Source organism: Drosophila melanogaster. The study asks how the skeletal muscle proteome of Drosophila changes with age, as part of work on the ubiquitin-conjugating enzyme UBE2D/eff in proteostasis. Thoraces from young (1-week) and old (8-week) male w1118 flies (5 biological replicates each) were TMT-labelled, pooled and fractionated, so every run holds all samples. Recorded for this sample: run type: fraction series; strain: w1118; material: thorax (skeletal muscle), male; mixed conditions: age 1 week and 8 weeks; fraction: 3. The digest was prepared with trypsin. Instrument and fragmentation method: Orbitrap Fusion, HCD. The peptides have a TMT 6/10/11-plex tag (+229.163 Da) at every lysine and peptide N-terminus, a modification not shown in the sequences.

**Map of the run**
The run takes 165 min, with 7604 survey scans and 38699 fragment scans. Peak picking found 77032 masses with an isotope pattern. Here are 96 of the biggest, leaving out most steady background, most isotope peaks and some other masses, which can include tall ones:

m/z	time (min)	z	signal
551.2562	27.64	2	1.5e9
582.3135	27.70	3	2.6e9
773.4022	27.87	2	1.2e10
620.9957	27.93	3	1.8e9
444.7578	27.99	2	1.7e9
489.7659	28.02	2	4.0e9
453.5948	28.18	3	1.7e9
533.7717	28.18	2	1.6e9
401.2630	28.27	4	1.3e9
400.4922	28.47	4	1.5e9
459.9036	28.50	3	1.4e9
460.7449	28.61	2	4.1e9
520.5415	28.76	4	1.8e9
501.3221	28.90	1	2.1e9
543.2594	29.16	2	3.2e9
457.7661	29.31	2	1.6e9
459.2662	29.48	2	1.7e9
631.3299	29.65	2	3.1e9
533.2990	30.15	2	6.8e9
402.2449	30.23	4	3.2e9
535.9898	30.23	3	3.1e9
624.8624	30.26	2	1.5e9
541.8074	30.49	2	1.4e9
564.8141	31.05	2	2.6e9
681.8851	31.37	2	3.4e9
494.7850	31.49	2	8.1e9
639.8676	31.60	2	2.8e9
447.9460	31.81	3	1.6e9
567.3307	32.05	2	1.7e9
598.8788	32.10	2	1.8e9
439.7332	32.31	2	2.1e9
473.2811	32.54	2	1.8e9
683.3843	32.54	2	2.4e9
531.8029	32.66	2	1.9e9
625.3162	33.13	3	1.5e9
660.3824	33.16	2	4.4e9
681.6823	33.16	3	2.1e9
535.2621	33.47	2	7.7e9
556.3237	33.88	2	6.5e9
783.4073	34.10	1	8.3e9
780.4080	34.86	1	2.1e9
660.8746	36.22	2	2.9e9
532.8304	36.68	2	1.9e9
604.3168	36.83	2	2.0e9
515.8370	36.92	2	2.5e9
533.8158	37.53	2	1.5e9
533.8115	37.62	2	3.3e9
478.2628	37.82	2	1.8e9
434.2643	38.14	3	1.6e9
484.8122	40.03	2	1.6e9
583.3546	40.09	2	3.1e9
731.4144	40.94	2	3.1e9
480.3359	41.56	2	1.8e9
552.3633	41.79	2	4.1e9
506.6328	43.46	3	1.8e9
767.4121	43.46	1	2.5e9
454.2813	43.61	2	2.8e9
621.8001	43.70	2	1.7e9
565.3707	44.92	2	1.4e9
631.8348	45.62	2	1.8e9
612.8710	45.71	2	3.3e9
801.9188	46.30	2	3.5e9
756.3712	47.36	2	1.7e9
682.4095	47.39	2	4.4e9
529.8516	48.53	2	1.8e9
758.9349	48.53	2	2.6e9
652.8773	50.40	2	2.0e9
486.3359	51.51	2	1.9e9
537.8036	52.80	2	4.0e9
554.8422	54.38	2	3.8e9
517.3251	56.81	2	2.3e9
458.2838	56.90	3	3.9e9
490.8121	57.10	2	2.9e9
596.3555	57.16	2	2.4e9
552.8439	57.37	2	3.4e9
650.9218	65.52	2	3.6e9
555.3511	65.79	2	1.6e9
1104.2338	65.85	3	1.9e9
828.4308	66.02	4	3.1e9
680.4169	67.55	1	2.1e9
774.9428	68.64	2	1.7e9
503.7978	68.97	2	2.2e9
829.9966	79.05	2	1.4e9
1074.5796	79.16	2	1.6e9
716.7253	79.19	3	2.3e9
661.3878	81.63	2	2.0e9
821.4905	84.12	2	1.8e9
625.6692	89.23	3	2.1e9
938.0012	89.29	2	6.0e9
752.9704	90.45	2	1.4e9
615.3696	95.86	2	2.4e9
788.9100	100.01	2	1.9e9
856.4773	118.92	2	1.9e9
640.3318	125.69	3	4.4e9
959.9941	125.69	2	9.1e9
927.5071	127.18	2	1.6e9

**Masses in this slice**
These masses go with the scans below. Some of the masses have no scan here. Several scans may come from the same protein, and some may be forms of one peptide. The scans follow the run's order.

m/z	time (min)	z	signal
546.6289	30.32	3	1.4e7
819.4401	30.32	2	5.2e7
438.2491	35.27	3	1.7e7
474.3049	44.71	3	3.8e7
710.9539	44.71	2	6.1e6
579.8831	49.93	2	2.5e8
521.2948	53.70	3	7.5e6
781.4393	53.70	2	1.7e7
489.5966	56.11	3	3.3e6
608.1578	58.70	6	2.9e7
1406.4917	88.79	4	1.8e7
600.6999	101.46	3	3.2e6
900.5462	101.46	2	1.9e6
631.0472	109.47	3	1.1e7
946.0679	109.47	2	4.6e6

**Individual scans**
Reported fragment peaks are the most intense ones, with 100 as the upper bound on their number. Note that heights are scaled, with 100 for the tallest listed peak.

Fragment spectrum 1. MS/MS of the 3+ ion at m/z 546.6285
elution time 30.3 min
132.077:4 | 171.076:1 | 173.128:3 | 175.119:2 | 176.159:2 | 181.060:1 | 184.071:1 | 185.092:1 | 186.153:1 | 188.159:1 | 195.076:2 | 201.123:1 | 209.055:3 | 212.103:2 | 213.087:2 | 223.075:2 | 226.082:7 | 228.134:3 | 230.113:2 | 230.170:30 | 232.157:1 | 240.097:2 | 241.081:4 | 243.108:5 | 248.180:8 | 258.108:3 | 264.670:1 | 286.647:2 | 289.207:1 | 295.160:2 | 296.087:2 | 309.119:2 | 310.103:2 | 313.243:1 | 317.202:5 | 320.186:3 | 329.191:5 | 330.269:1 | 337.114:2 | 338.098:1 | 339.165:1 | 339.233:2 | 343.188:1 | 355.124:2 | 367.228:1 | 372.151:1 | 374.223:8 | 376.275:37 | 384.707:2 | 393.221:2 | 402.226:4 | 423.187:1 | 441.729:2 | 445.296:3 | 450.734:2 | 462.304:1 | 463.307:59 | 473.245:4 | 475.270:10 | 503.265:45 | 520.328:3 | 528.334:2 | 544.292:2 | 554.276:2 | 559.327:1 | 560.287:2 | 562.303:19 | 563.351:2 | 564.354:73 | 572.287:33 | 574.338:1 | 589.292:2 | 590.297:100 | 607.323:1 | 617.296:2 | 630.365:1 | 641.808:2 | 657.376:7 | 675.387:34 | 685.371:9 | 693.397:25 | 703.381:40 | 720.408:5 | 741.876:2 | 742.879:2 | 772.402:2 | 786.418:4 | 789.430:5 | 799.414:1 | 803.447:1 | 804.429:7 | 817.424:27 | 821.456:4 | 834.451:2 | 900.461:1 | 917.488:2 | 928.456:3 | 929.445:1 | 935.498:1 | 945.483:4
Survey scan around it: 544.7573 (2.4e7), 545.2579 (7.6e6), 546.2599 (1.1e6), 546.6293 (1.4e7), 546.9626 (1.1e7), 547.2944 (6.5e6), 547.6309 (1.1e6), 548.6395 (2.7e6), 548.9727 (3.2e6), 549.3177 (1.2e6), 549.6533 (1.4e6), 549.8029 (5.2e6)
Marked peaks:
y1	376.275
y2	463.307
y2^2	232.157
y3	564.354
y4	693.397
y5	821.456
y6	935.498
b1	317.202
b2	374.223
b3	503.265
b4	590.297
b5	703.381
b6	817.424
b7	945.483
y2-H2O	445.296
y4-H2O	675.387
y5-H2O	803.447
y5-NH3	804.429
y5-H2O^2	402.226
y6-H2O	917.488
b4-H2O	572.287
b5-H2O	685.371
b6-H2O	799.414
b7-NH3	928.456
a1	289.207
a3	475.270
a4	562.303
a6	789.430
int(SL-CO)	173.128
int(SL)	201.123
int(LN)	228.134
int(QE-CO)	230.113
int(QE-H2O)	240.097
int(NQ)	243.108
int(QE)	258.108
int(NQE)	372.151
cleaved tag	230.170
Putative peptide: SGESLNQETSK (confidence 0.99)
Protein: RE08455p (CG4752, Q8MS45)

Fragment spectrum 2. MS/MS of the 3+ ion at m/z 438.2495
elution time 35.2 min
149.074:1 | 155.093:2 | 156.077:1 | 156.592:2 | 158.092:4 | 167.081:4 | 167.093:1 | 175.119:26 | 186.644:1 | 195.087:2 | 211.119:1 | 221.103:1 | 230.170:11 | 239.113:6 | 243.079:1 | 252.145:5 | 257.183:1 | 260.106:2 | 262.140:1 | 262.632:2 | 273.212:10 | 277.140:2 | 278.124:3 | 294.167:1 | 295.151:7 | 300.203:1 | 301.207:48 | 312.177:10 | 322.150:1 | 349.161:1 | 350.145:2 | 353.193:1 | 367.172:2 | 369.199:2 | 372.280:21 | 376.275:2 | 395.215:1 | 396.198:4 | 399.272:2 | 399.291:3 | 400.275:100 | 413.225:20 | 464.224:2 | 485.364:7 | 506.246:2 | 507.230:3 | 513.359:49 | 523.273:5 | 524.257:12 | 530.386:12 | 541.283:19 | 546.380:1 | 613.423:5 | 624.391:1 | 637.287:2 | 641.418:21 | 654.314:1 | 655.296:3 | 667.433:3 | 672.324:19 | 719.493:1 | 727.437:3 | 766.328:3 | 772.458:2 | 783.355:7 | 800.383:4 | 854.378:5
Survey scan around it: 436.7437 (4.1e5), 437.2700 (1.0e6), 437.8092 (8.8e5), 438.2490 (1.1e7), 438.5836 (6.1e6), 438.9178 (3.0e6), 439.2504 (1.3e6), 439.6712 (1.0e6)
Marked peaks:
y1	175.119
y2	312.177
y2^2	156.592
y3	413.225
y4	541.283
y5	672.324
y6	800.383
b1	301.207
b2	400.275
b3	513.359
b4	641.418
b5	772.458
y1-NH3	158.092
y2-H2O	294.167
y2-NH3	295.151
y3-H2O	395.215
y3-NH3	396.198
y4-H2O	523.273
y4-NH3	524.257
y4-H2O^2	262.140
y4-NH3^2	262.632
y5-H2O	654.314
y5-NH3	655.296
y6-NH3	783.355
b4-NH3	624.391
a1	273.212
a2	372.280
a3	485.364
a4	613.423
int(TH-CO)	211.119
int(TH-H2O)	221.103
int(TH)	239.113
int(QM)	260.106
int(QTH-H2O)	349.161
int(QTH)	367.172
cleaved tag	230.170
Putative peptide: AVLQMQTHR (confidence 0.99)
Protein: RH47216p (CG10220, A1Z9W2)

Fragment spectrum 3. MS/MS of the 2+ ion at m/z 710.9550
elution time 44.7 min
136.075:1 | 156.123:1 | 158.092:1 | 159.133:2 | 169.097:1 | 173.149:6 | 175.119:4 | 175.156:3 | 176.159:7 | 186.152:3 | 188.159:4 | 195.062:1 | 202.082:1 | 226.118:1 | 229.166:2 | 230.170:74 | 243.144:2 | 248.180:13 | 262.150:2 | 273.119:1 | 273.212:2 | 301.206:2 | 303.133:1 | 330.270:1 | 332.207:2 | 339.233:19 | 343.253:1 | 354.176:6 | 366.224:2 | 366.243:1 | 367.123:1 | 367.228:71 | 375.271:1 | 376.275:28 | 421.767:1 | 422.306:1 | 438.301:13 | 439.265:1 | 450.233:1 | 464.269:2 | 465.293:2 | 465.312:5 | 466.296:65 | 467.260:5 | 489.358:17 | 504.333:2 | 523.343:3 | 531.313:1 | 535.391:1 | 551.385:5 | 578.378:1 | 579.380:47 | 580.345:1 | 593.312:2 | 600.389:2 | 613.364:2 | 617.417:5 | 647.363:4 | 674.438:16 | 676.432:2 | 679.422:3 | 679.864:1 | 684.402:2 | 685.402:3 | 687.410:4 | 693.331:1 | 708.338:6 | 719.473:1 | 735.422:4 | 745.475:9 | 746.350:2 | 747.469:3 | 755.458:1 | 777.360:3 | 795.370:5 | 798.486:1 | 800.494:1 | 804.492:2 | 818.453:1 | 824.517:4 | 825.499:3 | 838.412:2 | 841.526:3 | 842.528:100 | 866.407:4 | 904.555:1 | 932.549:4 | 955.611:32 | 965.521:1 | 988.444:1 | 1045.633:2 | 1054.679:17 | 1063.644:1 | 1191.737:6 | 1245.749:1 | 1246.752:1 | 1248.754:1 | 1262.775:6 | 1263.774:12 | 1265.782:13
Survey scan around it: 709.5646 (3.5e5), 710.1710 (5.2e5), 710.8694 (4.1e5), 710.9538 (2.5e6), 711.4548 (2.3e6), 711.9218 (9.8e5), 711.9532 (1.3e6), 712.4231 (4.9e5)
Marked peaks:
y1	376.275
y2	489.358
y3	617.417
y4	674.438
y5	745.475
y6	842.528
y6^2	421.767
y7	955.611
y8	1054.679
b1	367.228
b2	466.296
b3	579.380
b4	676.432
b5	747.469
b6	804.492
b7	932.549
b8	1045.633
y3-NH3	600.389
y6-NH3	825.499
a1	339.233
a2	438.301
a3	551.385
a5	719.473
a7	904.555
int(PA)	169.097
int(PAG)	226.118
int(PAGQ)	354.176
int(PAGQL)	467.260
cleaved tag	230.170
Putative peptide: HVLPAGQLK (confidence 0.99)
Protein: Protein yellow (yellow-b, Q9VJI5)

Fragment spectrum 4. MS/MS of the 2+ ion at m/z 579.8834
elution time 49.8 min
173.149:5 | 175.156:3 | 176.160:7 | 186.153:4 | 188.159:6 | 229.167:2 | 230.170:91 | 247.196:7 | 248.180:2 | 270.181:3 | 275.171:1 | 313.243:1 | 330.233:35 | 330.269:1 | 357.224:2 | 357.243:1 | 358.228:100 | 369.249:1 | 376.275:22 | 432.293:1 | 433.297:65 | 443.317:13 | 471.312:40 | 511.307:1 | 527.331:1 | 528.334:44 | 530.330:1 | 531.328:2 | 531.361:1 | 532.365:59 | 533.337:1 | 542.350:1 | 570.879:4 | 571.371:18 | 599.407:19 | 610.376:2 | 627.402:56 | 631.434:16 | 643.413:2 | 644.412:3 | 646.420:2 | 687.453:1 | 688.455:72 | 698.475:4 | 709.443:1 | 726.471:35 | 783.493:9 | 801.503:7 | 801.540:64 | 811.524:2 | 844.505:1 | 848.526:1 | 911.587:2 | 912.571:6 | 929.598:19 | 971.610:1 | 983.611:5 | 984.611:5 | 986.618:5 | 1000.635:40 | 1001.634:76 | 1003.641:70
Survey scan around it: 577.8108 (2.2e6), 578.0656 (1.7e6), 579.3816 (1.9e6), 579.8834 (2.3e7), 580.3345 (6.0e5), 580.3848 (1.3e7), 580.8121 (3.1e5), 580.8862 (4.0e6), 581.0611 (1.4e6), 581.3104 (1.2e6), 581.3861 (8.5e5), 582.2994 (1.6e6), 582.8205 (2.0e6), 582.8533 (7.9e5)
Marked peaks:
y1	376.275
y2	433.297
y3	532.365
y4	631.434
y5	688.455
y6	801.540
b1	358.228
b2	471.312
b3	528.334
b4	627.402
b5	726.471
b6	783.493
b3-NH3	511.307
b4-NH3	610.376
b5-NH3	709.443
a1	330.233
a2	443.317
a4	599.407
a5	698.475
prec-H2O^2	570.879
prec-NH3^2	571.371
int(LGV)	270.181
int(LGVV)	369.249
cleaved tag	230.170
Putative peptide: QLGVVGK (confidence 0.99)
Protein: Cytoplasmic aconitate hydratase (C7LA95)

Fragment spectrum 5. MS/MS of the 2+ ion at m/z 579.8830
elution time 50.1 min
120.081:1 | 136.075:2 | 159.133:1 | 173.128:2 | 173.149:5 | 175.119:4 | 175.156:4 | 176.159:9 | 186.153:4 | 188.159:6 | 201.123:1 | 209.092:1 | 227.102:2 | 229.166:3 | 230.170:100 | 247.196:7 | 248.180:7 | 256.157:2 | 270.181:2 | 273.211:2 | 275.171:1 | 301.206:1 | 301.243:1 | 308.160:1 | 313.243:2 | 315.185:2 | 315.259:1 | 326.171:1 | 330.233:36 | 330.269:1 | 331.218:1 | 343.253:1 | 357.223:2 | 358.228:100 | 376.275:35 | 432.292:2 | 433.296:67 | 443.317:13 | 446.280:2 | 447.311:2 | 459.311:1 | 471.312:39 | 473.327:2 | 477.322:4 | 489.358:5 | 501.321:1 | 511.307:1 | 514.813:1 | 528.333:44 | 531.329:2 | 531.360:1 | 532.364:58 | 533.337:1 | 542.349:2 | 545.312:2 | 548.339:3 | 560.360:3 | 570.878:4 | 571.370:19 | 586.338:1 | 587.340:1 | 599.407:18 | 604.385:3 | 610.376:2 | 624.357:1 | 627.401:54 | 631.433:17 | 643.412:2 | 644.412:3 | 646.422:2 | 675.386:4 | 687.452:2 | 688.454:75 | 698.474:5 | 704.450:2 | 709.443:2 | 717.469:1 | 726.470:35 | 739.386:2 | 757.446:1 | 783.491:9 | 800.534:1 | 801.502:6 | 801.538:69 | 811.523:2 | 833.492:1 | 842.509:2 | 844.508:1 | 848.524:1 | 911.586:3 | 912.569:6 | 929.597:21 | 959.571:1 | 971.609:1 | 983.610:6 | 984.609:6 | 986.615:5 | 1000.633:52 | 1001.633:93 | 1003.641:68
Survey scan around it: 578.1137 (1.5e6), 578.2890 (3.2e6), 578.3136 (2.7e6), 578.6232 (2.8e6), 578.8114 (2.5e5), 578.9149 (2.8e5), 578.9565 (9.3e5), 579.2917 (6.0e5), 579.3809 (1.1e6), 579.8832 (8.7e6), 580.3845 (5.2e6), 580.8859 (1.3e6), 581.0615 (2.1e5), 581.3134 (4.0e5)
The same precursor as scan 4 and at about the same time. Shared peaks include that scan's b5, b6, y1, y2, y3, y4, y5 and y6.
Marked peaks:
y1	376.275
y2	433.296
y3	532.364
y4	631.433
y5	688.454
y6	801.538
b1	358.228
b2	471.312
b3	528.333
b4	627.401
b5	726.470
b6	783.491
b3-NH3	511.307
b4-NH3	610.376
b5-NH3	709.443
a1	330.233
a2	443.317
a4	599.407
a5	698.474
prec-H2O^2	570.878
prec-NH3^2	571.370
int(LGV)	270.181
cleaved tag	230.170
Putative peptide: QLGVVGK (confidence 0.98)
Protein: Cytoplasmic aconitate hydratase (C7LA95)

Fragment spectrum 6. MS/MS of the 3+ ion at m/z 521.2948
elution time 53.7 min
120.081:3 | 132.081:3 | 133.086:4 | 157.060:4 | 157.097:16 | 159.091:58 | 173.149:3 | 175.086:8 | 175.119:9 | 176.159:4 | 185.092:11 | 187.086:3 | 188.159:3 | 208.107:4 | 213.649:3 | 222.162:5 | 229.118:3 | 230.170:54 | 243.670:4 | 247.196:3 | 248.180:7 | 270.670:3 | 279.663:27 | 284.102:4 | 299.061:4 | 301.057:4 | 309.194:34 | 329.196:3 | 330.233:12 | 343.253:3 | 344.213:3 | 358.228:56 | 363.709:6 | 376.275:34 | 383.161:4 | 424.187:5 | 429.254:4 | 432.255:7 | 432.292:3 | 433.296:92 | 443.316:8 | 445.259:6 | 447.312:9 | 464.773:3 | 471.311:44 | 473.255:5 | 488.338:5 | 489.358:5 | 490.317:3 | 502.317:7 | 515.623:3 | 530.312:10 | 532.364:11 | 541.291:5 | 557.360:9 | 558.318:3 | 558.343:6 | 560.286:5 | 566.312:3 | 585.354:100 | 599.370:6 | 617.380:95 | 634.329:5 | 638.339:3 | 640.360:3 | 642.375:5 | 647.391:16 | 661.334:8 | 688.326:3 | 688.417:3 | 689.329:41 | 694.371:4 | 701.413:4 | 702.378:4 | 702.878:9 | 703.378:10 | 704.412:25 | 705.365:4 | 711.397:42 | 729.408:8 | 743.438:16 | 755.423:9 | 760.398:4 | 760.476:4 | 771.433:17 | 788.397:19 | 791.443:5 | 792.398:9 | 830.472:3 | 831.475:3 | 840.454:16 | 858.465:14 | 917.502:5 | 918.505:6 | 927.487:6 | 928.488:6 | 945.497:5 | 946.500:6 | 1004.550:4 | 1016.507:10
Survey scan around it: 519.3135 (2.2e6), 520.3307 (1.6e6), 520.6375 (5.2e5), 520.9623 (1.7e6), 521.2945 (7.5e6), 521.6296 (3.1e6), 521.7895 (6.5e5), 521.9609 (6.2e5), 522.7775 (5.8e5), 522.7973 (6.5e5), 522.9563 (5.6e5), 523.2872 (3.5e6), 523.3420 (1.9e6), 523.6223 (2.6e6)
Marked peaks:
y1	376.275
y2	433.296
y4	617.380
y4^2	309.194
y5	704.412
y6	791.443
b1	358.228
b2	471.311
b3	585.354
b4	771.433
b5	858.465
b6	945.497
y3-H2O	502.317
y4-H2O	599.370
b5-H2O	840.454
b6-H2O	927.487
a1	330.233
a2	443.316
a3	557.360
a4	743.438
a5	830.472
a6	917.502
prec-NH3^3	515.623
int(SP-CO)	157.097
int(SP)	185.092
immonium W	159.091
cleaved tag	230.170
b6-H2O M+1	928.488
b6 M+1	946.500
Putative peptide: QINWSSPSGK (confidence 0.99)
Protein: RH47216p (CG10220, A1Z9W2)

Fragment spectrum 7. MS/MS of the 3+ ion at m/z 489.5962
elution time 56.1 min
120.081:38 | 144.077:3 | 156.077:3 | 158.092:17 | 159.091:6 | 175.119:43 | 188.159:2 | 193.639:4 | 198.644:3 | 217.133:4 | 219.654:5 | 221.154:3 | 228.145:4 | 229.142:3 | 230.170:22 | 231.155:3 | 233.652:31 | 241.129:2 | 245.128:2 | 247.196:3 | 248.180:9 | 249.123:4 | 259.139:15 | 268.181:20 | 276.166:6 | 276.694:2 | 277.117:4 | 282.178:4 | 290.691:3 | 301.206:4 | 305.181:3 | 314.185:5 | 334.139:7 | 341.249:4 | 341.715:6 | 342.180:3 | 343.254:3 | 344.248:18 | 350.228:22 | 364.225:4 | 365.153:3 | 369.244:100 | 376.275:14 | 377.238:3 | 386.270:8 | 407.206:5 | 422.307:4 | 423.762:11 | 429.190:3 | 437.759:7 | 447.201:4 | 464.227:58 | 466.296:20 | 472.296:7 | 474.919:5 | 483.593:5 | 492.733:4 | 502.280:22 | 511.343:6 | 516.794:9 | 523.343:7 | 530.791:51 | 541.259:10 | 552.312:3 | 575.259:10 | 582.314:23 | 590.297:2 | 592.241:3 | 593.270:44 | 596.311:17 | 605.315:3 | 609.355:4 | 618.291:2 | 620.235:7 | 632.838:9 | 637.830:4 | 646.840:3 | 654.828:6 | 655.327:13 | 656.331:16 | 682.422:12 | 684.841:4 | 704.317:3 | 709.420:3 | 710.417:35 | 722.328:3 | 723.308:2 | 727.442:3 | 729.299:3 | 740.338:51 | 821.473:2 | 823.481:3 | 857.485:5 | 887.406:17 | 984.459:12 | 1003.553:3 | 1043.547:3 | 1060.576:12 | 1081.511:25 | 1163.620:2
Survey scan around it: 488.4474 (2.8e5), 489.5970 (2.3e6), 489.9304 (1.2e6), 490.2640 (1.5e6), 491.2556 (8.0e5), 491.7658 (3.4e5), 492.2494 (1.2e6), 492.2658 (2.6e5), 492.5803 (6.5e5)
Marked peaks:
y1	175.119
y2	276.166
y3	407.206
y4	464.227
y5	593.270
y6	740.338
y7	887.406
y8	984.459
y8^2	492.733
y9	1081.511
y9^2	541.259
b1	386.270
b1^2	193.639
b3^2	290.691
b4	727.442
b4^2	364.225
b5^2	437.759
b6	1003.553
b6^2	502.280
b7	1060.576
b7^2	530.791
b8^2	596.311
b9^2	646.840
y1-NH3	158.092
y2-NH3	259.139
y4-NH3	447.201
y5-H2O	575.259
y6-H2O	722.328
y6-NH3	723.308
b2-NH3	466.296
b2-NH3^2	233.652
b3-NH3^2	282.178
b4-NH3	710.417
b5-NH3	857.485
b7-NH3	1043.547
b9-H2O^2	637.830
prec-H2O^3	483.593
int(PF-CO)	217.133
int(PF)	245.128
int(FE-CO)	249.123
int(FE)	277.117
int(FEG)	334.139
int(PPF)	342.180
int(PPFFE)	618.291
immonium F	120.081
cleaved tag	230.170
Putative peptide: RPPFFEGMTR (confidence 0.99)
Protein: Cytoplasmic aconitate hydratase (C7LA95)

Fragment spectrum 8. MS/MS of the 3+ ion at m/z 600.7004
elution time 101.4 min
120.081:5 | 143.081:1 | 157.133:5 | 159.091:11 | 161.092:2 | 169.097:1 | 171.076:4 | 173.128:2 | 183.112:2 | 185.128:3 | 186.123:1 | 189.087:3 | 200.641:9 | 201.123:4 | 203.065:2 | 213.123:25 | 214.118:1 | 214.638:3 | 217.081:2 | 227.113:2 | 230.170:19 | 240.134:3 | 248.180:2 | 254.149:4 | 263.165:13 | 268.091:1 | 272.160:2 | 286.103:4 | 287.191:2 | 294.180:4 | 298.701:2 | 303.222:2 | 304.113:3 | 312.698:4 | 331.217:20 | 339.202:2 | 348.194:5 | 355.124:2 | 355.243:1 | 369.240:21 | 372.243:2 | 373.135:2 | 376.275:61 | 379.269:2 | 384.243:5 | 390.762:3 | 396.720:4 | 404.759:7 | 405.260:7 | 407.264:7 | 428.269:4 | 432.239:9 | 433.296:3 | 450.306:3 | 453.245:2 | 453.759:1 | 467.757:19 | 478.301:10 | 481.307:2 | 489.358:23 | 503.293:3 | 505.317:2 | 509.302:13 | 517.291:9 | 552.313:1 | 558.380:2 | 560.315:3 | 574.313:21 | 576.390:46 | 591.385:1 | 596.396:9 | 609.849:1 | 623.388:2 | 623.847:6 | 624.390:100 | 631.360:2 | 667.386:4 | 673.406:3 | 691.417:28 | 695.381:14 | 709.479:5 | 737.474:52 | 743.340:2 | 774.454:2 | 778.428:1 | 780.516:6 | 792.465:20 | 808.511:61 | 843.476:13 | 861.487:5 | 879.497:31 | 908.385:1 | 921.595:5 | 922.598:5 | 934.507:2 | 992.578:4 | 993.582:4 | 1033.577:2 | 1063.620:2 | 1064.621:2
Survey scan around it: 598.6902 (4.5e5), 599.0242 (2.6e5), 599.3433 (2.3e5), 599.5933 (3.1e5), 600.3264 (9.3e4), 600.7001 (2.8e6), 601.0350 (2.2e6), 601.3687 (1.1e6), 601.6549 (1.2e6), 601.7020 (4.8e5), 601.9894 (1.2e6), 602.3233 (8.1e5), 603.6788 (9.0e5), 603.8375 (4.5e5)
Marked peaks:
y1	376.275
y2	489.358
y3	576.390
y4	691.417
y5	792.465
y6	879.497
y7	992.578
y8	1063.620
b1	331.217
b2	428.269
b4	624.390
b5	737.474
b6	808.511
b7	921.595
y3-H2O	558.380
y4-H2O	673.406
y5-H2O	774.454
y6-H2O	861.487
a1	303.222
a4	596.396
a5	709.479
a6	780.516
int(LA-CO)	157.133
int(ST-CO)	161.092
int(ST-H2O)	171.076
int(IS-CO)	173.128
int(IS-H2O)	183.112
int(LA)	185.128
int(ST)	189.087
int(IS)	201.123
int(DS)	203.065
int(TD)	217.081
int(AIS-H2O)	254.149
int(AIS)	272.160
int(STD-H2O)	286.103
int(PPV)	294.180
int(STD)	304.113
int(PPVL)	407.264
int(PPVLA)	478.301
int(PPVLAI)	591.385
cleaved tag	230.170
b7 M+1	922.598
y7 M+1	993.582
y8 M+1	1064.621
Putative peptide: TPPVLAISTDSLK (confidence 0.99)
Protein: Acinus, isoform A (Acn, Q9VJ12)

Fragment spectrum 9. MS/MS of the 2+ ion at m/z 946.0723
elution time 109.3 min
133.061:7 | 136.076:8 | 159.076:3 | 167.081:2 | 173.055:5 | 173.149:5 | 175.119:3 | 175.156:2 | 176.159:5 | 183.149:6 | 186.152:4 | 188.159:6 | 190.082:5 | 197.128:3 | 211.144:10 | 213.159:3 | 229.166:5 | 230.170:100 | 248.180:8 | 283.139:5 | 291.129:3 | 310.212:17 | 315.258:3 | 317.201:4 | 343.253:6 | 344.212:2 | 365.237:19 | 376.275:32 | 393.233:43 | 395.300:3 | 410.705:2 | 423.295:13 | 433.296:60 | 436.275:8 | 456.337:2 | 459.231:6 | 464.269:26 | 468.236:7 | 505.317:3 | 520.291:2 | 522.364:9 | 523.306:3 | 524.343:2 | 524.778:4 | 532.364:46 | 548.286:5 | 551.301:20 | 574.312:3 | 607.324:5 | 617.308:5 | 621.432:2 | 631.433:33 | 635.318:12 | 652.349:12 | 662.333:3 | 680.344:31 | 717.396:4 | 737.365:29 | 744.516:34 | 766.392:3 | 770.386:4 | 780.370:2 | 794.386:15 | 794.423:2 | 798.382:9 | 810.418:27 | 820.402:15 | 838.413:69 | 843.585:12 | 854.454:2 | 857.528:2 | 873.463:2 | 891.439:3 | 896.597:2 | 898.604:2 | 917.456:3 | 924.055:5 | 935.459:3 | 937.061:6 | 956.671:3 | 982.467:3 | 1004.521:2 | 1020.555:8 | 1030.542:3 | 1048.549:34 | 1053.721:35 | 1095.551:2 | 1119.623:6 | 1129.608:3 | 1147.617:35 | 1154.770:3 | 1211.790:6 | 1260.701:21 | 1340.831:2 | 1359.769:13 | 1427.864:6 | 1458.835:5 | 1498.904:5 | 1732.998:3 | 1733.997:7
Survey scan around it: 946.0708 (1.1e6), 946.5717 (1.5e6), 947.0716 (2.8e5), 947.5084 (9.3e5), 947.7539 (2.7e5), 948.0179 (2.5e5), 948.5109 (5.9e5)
Marked peaks:
y1	376.275
y2	433.296
y3	532.364
y4	631.433
y5	744.516
y6	843.585
y7	956.671
y8	1053.721
y9	1154.770
y10	1211.790
y11	1340.831
y12	1427.864
y13	1498.904
b1	393.233
b2	464.269
b3	551.301
b4	680.344
b5	737.365
b6	838.413
b7	935.459
b8	1048.549
b9	1147.617
b10	1260.701
b11	1359.769
b12	1458.835
b4-H2O	662.333
b6-H2O	820.402
b7-H2O	917.456
b8-H2O	1030.542
b9-H2O	1129.608
a1	365.237
a2	436.275
a3	523.306
a4	652.349
a6	810.418
a8	1020.555
a9	1119.623
prec-H2O^2	937.061
int(AS)	159.076
int(PL-CO)	183.149
int(PL)	211.144
int(LV)	213.159
int(PLV)	310.212
int(PLVL)	423.295
int(PLVLV)	522.364
int(PLVLVV)	621.432
immonium Y	136.076
cleaved tag	230.170
Putative peptide: YASEGTPLVLVVGK (confidence 0.99)
Protein: a variant or close relative of Cytoplasmic aconitate hydratase (C7LA95)

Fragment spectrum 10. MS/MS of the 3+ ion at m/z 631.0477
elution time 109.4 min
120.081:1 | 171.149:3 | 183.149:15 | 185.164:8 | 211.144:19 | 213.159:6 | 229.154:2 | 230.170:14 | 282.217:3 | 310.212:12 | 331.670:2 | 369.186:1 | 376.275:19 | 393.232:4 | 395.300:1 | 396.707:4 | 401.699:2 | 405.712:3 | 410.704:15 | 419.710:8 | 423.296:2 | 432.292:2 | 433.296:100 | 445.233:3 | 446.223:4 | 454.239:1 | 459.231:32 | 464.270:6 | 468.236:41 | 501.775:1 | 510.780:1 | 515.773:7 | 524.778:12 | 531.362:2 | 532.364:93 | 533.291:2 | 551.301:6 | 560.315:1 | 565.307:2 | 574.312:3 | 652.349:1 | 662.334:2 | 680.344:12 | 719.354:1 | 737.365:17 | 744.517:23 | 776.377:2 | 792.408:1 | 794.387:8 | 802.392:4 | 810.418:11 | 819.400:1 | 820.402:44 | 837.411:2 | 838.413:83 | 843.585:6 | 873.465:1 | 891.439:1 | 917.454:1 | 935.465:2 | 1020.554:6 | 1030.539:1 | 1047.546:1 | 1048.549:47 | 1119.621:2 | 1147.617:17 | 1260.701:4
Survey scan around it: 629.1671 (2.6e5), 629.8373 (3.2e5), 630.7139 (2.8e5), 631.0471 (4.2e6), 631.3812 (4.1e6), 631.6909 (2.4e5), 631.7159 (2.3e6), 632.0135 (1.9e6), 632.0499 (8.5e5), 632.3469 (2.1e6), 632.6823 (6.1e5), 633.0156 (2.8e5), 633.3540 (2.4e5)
The same neutral mass as scan 9, in a different charge state and at about the same time. Shared peaks include that scan's b8, b9, b10, y1, y2, y3, y5 and y6.
Marked peaks:
y1	376.275
y2	433.296
y3	532.364
y5	744.517
y6	843.585
b1	393.232
b2	464.270
b3	551.301
b4	680.344
b5	737.365
b6	838.413
b7	935.465
b8	1048.549
b9	1147.617
b10	1260.701
b3-H2O	533.291
b4-H2O	662.334
b5-H2O	719.354
b6-H2O	820.402
b7-H2O	917.454
b8-H2O	1030.539
a4	652.349
a6	810.418
a8	1020.554
a9	1119.621
int(PL-CO)	183.149
int(LV-CO)	185.164
int(PL)	211.144
int(LV)	213.159
int(PLV)	310.212
int(PLVL)	423.296
cleaved tag	230.170
Putative peptide: YASEGTPLVLVVGK (confidence 0.99)
Protein: a variant or close relative of Cytoplasmic aconitate hydratase (C7LA95)

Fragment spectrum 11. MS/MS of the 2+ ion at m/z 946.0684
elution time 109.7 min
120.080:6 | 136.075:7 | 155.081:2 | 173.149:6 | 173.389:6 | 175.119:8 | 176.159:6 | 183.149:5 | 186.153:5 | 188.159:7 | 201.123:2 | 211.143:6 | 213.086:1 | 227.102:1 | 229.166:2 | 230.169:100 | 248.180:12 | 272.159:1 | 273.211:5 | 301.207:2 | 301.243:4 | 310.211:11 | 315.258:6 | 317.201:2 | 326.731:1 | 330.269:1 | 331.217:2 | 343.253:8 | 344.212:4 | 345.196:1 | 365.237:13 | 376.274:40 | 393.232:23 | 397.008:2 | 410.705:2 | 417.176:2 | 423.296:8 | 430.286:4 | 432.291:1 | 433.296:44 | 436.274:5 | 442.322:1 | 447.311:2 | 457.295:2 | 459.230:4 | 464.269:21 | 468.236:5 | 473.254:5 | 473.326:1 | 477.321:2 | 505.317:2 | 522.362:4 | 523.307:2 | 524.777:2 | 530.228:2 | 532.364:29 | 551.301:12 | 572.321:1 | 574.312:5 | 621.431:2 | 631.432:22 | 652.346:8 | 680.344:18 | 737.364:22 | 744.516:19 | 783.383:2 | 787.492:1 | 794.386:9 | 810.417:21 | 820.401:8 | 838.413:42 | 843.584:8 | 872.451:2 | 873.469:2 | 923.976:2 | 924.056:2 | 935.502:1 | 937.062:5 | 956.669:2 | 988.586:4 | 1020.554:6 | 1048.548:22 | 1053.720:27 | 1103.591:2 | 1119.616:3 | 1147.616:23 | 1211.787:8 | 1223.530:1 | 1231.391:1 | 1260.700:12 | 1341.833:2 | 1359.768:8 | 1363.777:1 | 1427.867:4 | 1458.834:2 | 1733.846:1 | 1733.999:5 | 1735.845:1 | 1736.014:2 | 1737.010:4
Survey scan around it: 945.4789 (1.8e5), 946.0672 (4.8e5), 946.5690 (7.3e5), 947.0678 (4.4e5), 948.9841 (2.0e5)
The same neutral mass as scan 10, at another charge and at about the same time. The peaks in common include that scan's b8, b9, b10, y1, y2, y3, y5 and y6.
Marked peaks:
y1	376.274
y2	433.296
y3	532.364
y4	631.432
y5	744.516
y6	843.584
y7	956.669
y8	1053.720
y10	1211.787
y12	1427.867
b1	393.232
b2	464.269
b3	551.301
b4	680.344
b5	737.364
b6	838.413
b8	1048.548
b9	1147.616
b10	1260.700
b11	1359.768
b12	1458.834
b6-H2O	820.401
a1	365.237
a2	436.274
a3	523.307
a4	652.346
a6	810.417
a8	1020.554
a9	1119.616
prec-H2O^2	937.062
int(PL-CO)	183.149
int(PL)	211.143
int(PLV)	310.211
int(PLVL)	423.296
int(PLVLV)	522.362
int(PLVLVV)	621.431
immonium Y	136.075
cleaved tag	230.169
Putative peptide: YASEGTPLVLVVGK (confidence 0.99)
Protein: a variant or close relative of Cytoplasmic aconitate hydratase (C7LA95)

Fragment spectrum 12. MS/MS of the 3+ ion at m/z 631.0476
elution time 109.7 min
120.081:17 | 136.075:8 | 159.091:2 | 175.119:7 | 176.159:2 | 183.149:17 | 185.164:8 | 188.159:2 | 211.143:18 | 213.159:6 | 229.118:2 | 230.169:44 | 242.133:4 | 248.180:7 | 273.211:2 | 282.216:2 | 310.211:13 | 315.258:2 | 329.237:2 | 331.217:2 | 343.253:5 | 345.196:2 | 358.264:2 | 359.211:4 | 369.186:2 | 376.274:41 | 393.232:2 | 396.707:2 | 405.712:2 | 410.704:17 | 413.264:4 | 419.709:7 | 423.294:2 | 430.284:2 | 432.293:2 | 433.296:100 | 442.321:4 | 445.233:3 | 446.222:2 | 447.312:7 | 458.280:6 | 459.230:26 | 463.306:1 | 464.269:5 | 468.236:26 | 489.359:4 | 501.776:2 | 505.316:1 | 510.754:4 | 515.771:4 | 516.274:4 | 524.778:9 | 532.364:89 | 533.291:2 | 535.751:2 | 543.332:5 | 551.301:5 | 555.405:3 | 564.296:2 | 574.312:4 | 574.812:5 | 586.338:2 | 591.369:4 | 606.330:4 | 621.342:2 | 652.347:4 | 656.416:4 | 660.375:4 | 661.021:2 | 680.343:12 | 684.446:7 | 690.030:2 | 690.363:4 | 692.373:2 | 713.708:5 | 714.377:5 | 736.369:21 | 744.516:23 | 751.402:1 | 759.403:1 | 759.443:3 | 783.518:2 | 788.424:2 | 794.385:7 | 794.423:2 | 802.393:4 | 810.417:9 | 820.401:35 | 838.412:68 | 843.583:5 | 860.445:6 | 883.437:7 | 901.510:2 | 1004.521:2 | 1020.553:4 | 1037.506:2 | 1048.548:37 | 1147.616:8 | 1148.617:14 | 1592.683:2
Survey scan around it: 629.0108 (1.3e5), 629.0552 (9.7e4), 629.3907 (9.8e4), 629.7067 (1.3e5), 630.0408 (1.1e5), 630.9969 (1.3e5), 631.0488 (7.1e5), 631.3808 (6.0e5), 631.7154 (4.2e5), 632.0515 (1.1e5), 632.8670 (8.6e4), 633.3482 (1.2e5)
The same precursor as scan 10 and at about the same time. Recurring here: scan 10's b6, b8, b9, y1, y2, y3, y5 and y6.
Marked peaks:
y1	376.274
y2	433.296
y3	532.364
y5	744.516
y6	843.583
b1	393.232
b2	464.269
b3	551.301
b4	680.343
b6	838.412
b8	1048.548
b9	1147.616
y1-H2O	358.264
b3-H2O	533.291
b6-H2O	820.401
a4	652.347
a6	810.417
a8	1020.553
int(PL-CO)	183.149
int(LV-CO)	185.164
int(PL)	211.143
int(LV)	213.159
int(PLV)	310.211
int(PLVL)	423.294
immonium Y	136.075
cleaved tag	230.169
Putative peptide: YASEGTPLVLVVGK (confidence 0.99)
Protein: a variant or close relative of Cytoplasmic aconitate hydratase (C7LA95)

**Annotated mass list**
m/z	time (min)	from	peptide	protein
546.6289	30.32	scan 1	SGESLNQETSK	RE08455p (Q8MS45)
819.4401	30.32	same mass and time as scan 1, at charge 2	SGESLNQETSK	RE08455p (Q8MS45)
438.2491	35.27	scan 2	AVLQMQTHR	RH47216p (A1Z9W2)
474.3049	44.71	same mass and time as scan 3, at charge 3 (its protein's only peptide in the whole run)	HVLPAGQLK	yellow-b (rests on one peptide)
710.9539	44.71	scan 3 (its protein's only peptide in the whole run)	HVLPAGQLK	yellow-b (rests on one peptide)
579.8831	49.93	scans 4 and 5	QLGVVGK	Cytoplasmic aconitate hydratase (C7LA95)
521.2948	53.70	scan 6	QINWSSPSGK	RH47216p (A1Z9W2)
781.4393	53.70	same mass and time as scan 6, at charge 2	QINWSSPSGK	RH47216p (A1Z9W2)
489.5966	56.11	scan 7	RPPFFEGMTR	Cytoplasmic aconitate hydratase (C7LA95)
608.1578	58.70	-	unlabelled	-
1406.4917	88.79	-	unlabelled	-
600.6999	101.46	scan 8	TPPVLAISTDSLK	Acn
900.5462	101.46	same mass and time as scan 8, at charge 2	TPPVLAISTDSLK	Acn
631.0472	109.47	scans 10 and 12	YASEGTPLVLVVGK	a variant or close relative of Cytoplasmic aconitate hydratase (C7LA95)
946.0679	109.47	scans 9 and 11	YASEGTPLVLVVGK	a variant or close relative of Cytoplasmic aconitate hydratase (C7LA95)

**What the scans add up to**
- Scans 2 and 6: 2 peptides of RH47216p (CG10220, A1Z9W2). These scans cover residues 139-148 and 168-176 of its 320 residues.
- Scans 4, 5, 7, 9, 10, 11 and 12: 3 peptides of Cytoplasmic aconitate hydratase (C7LA95) or of its close relatives.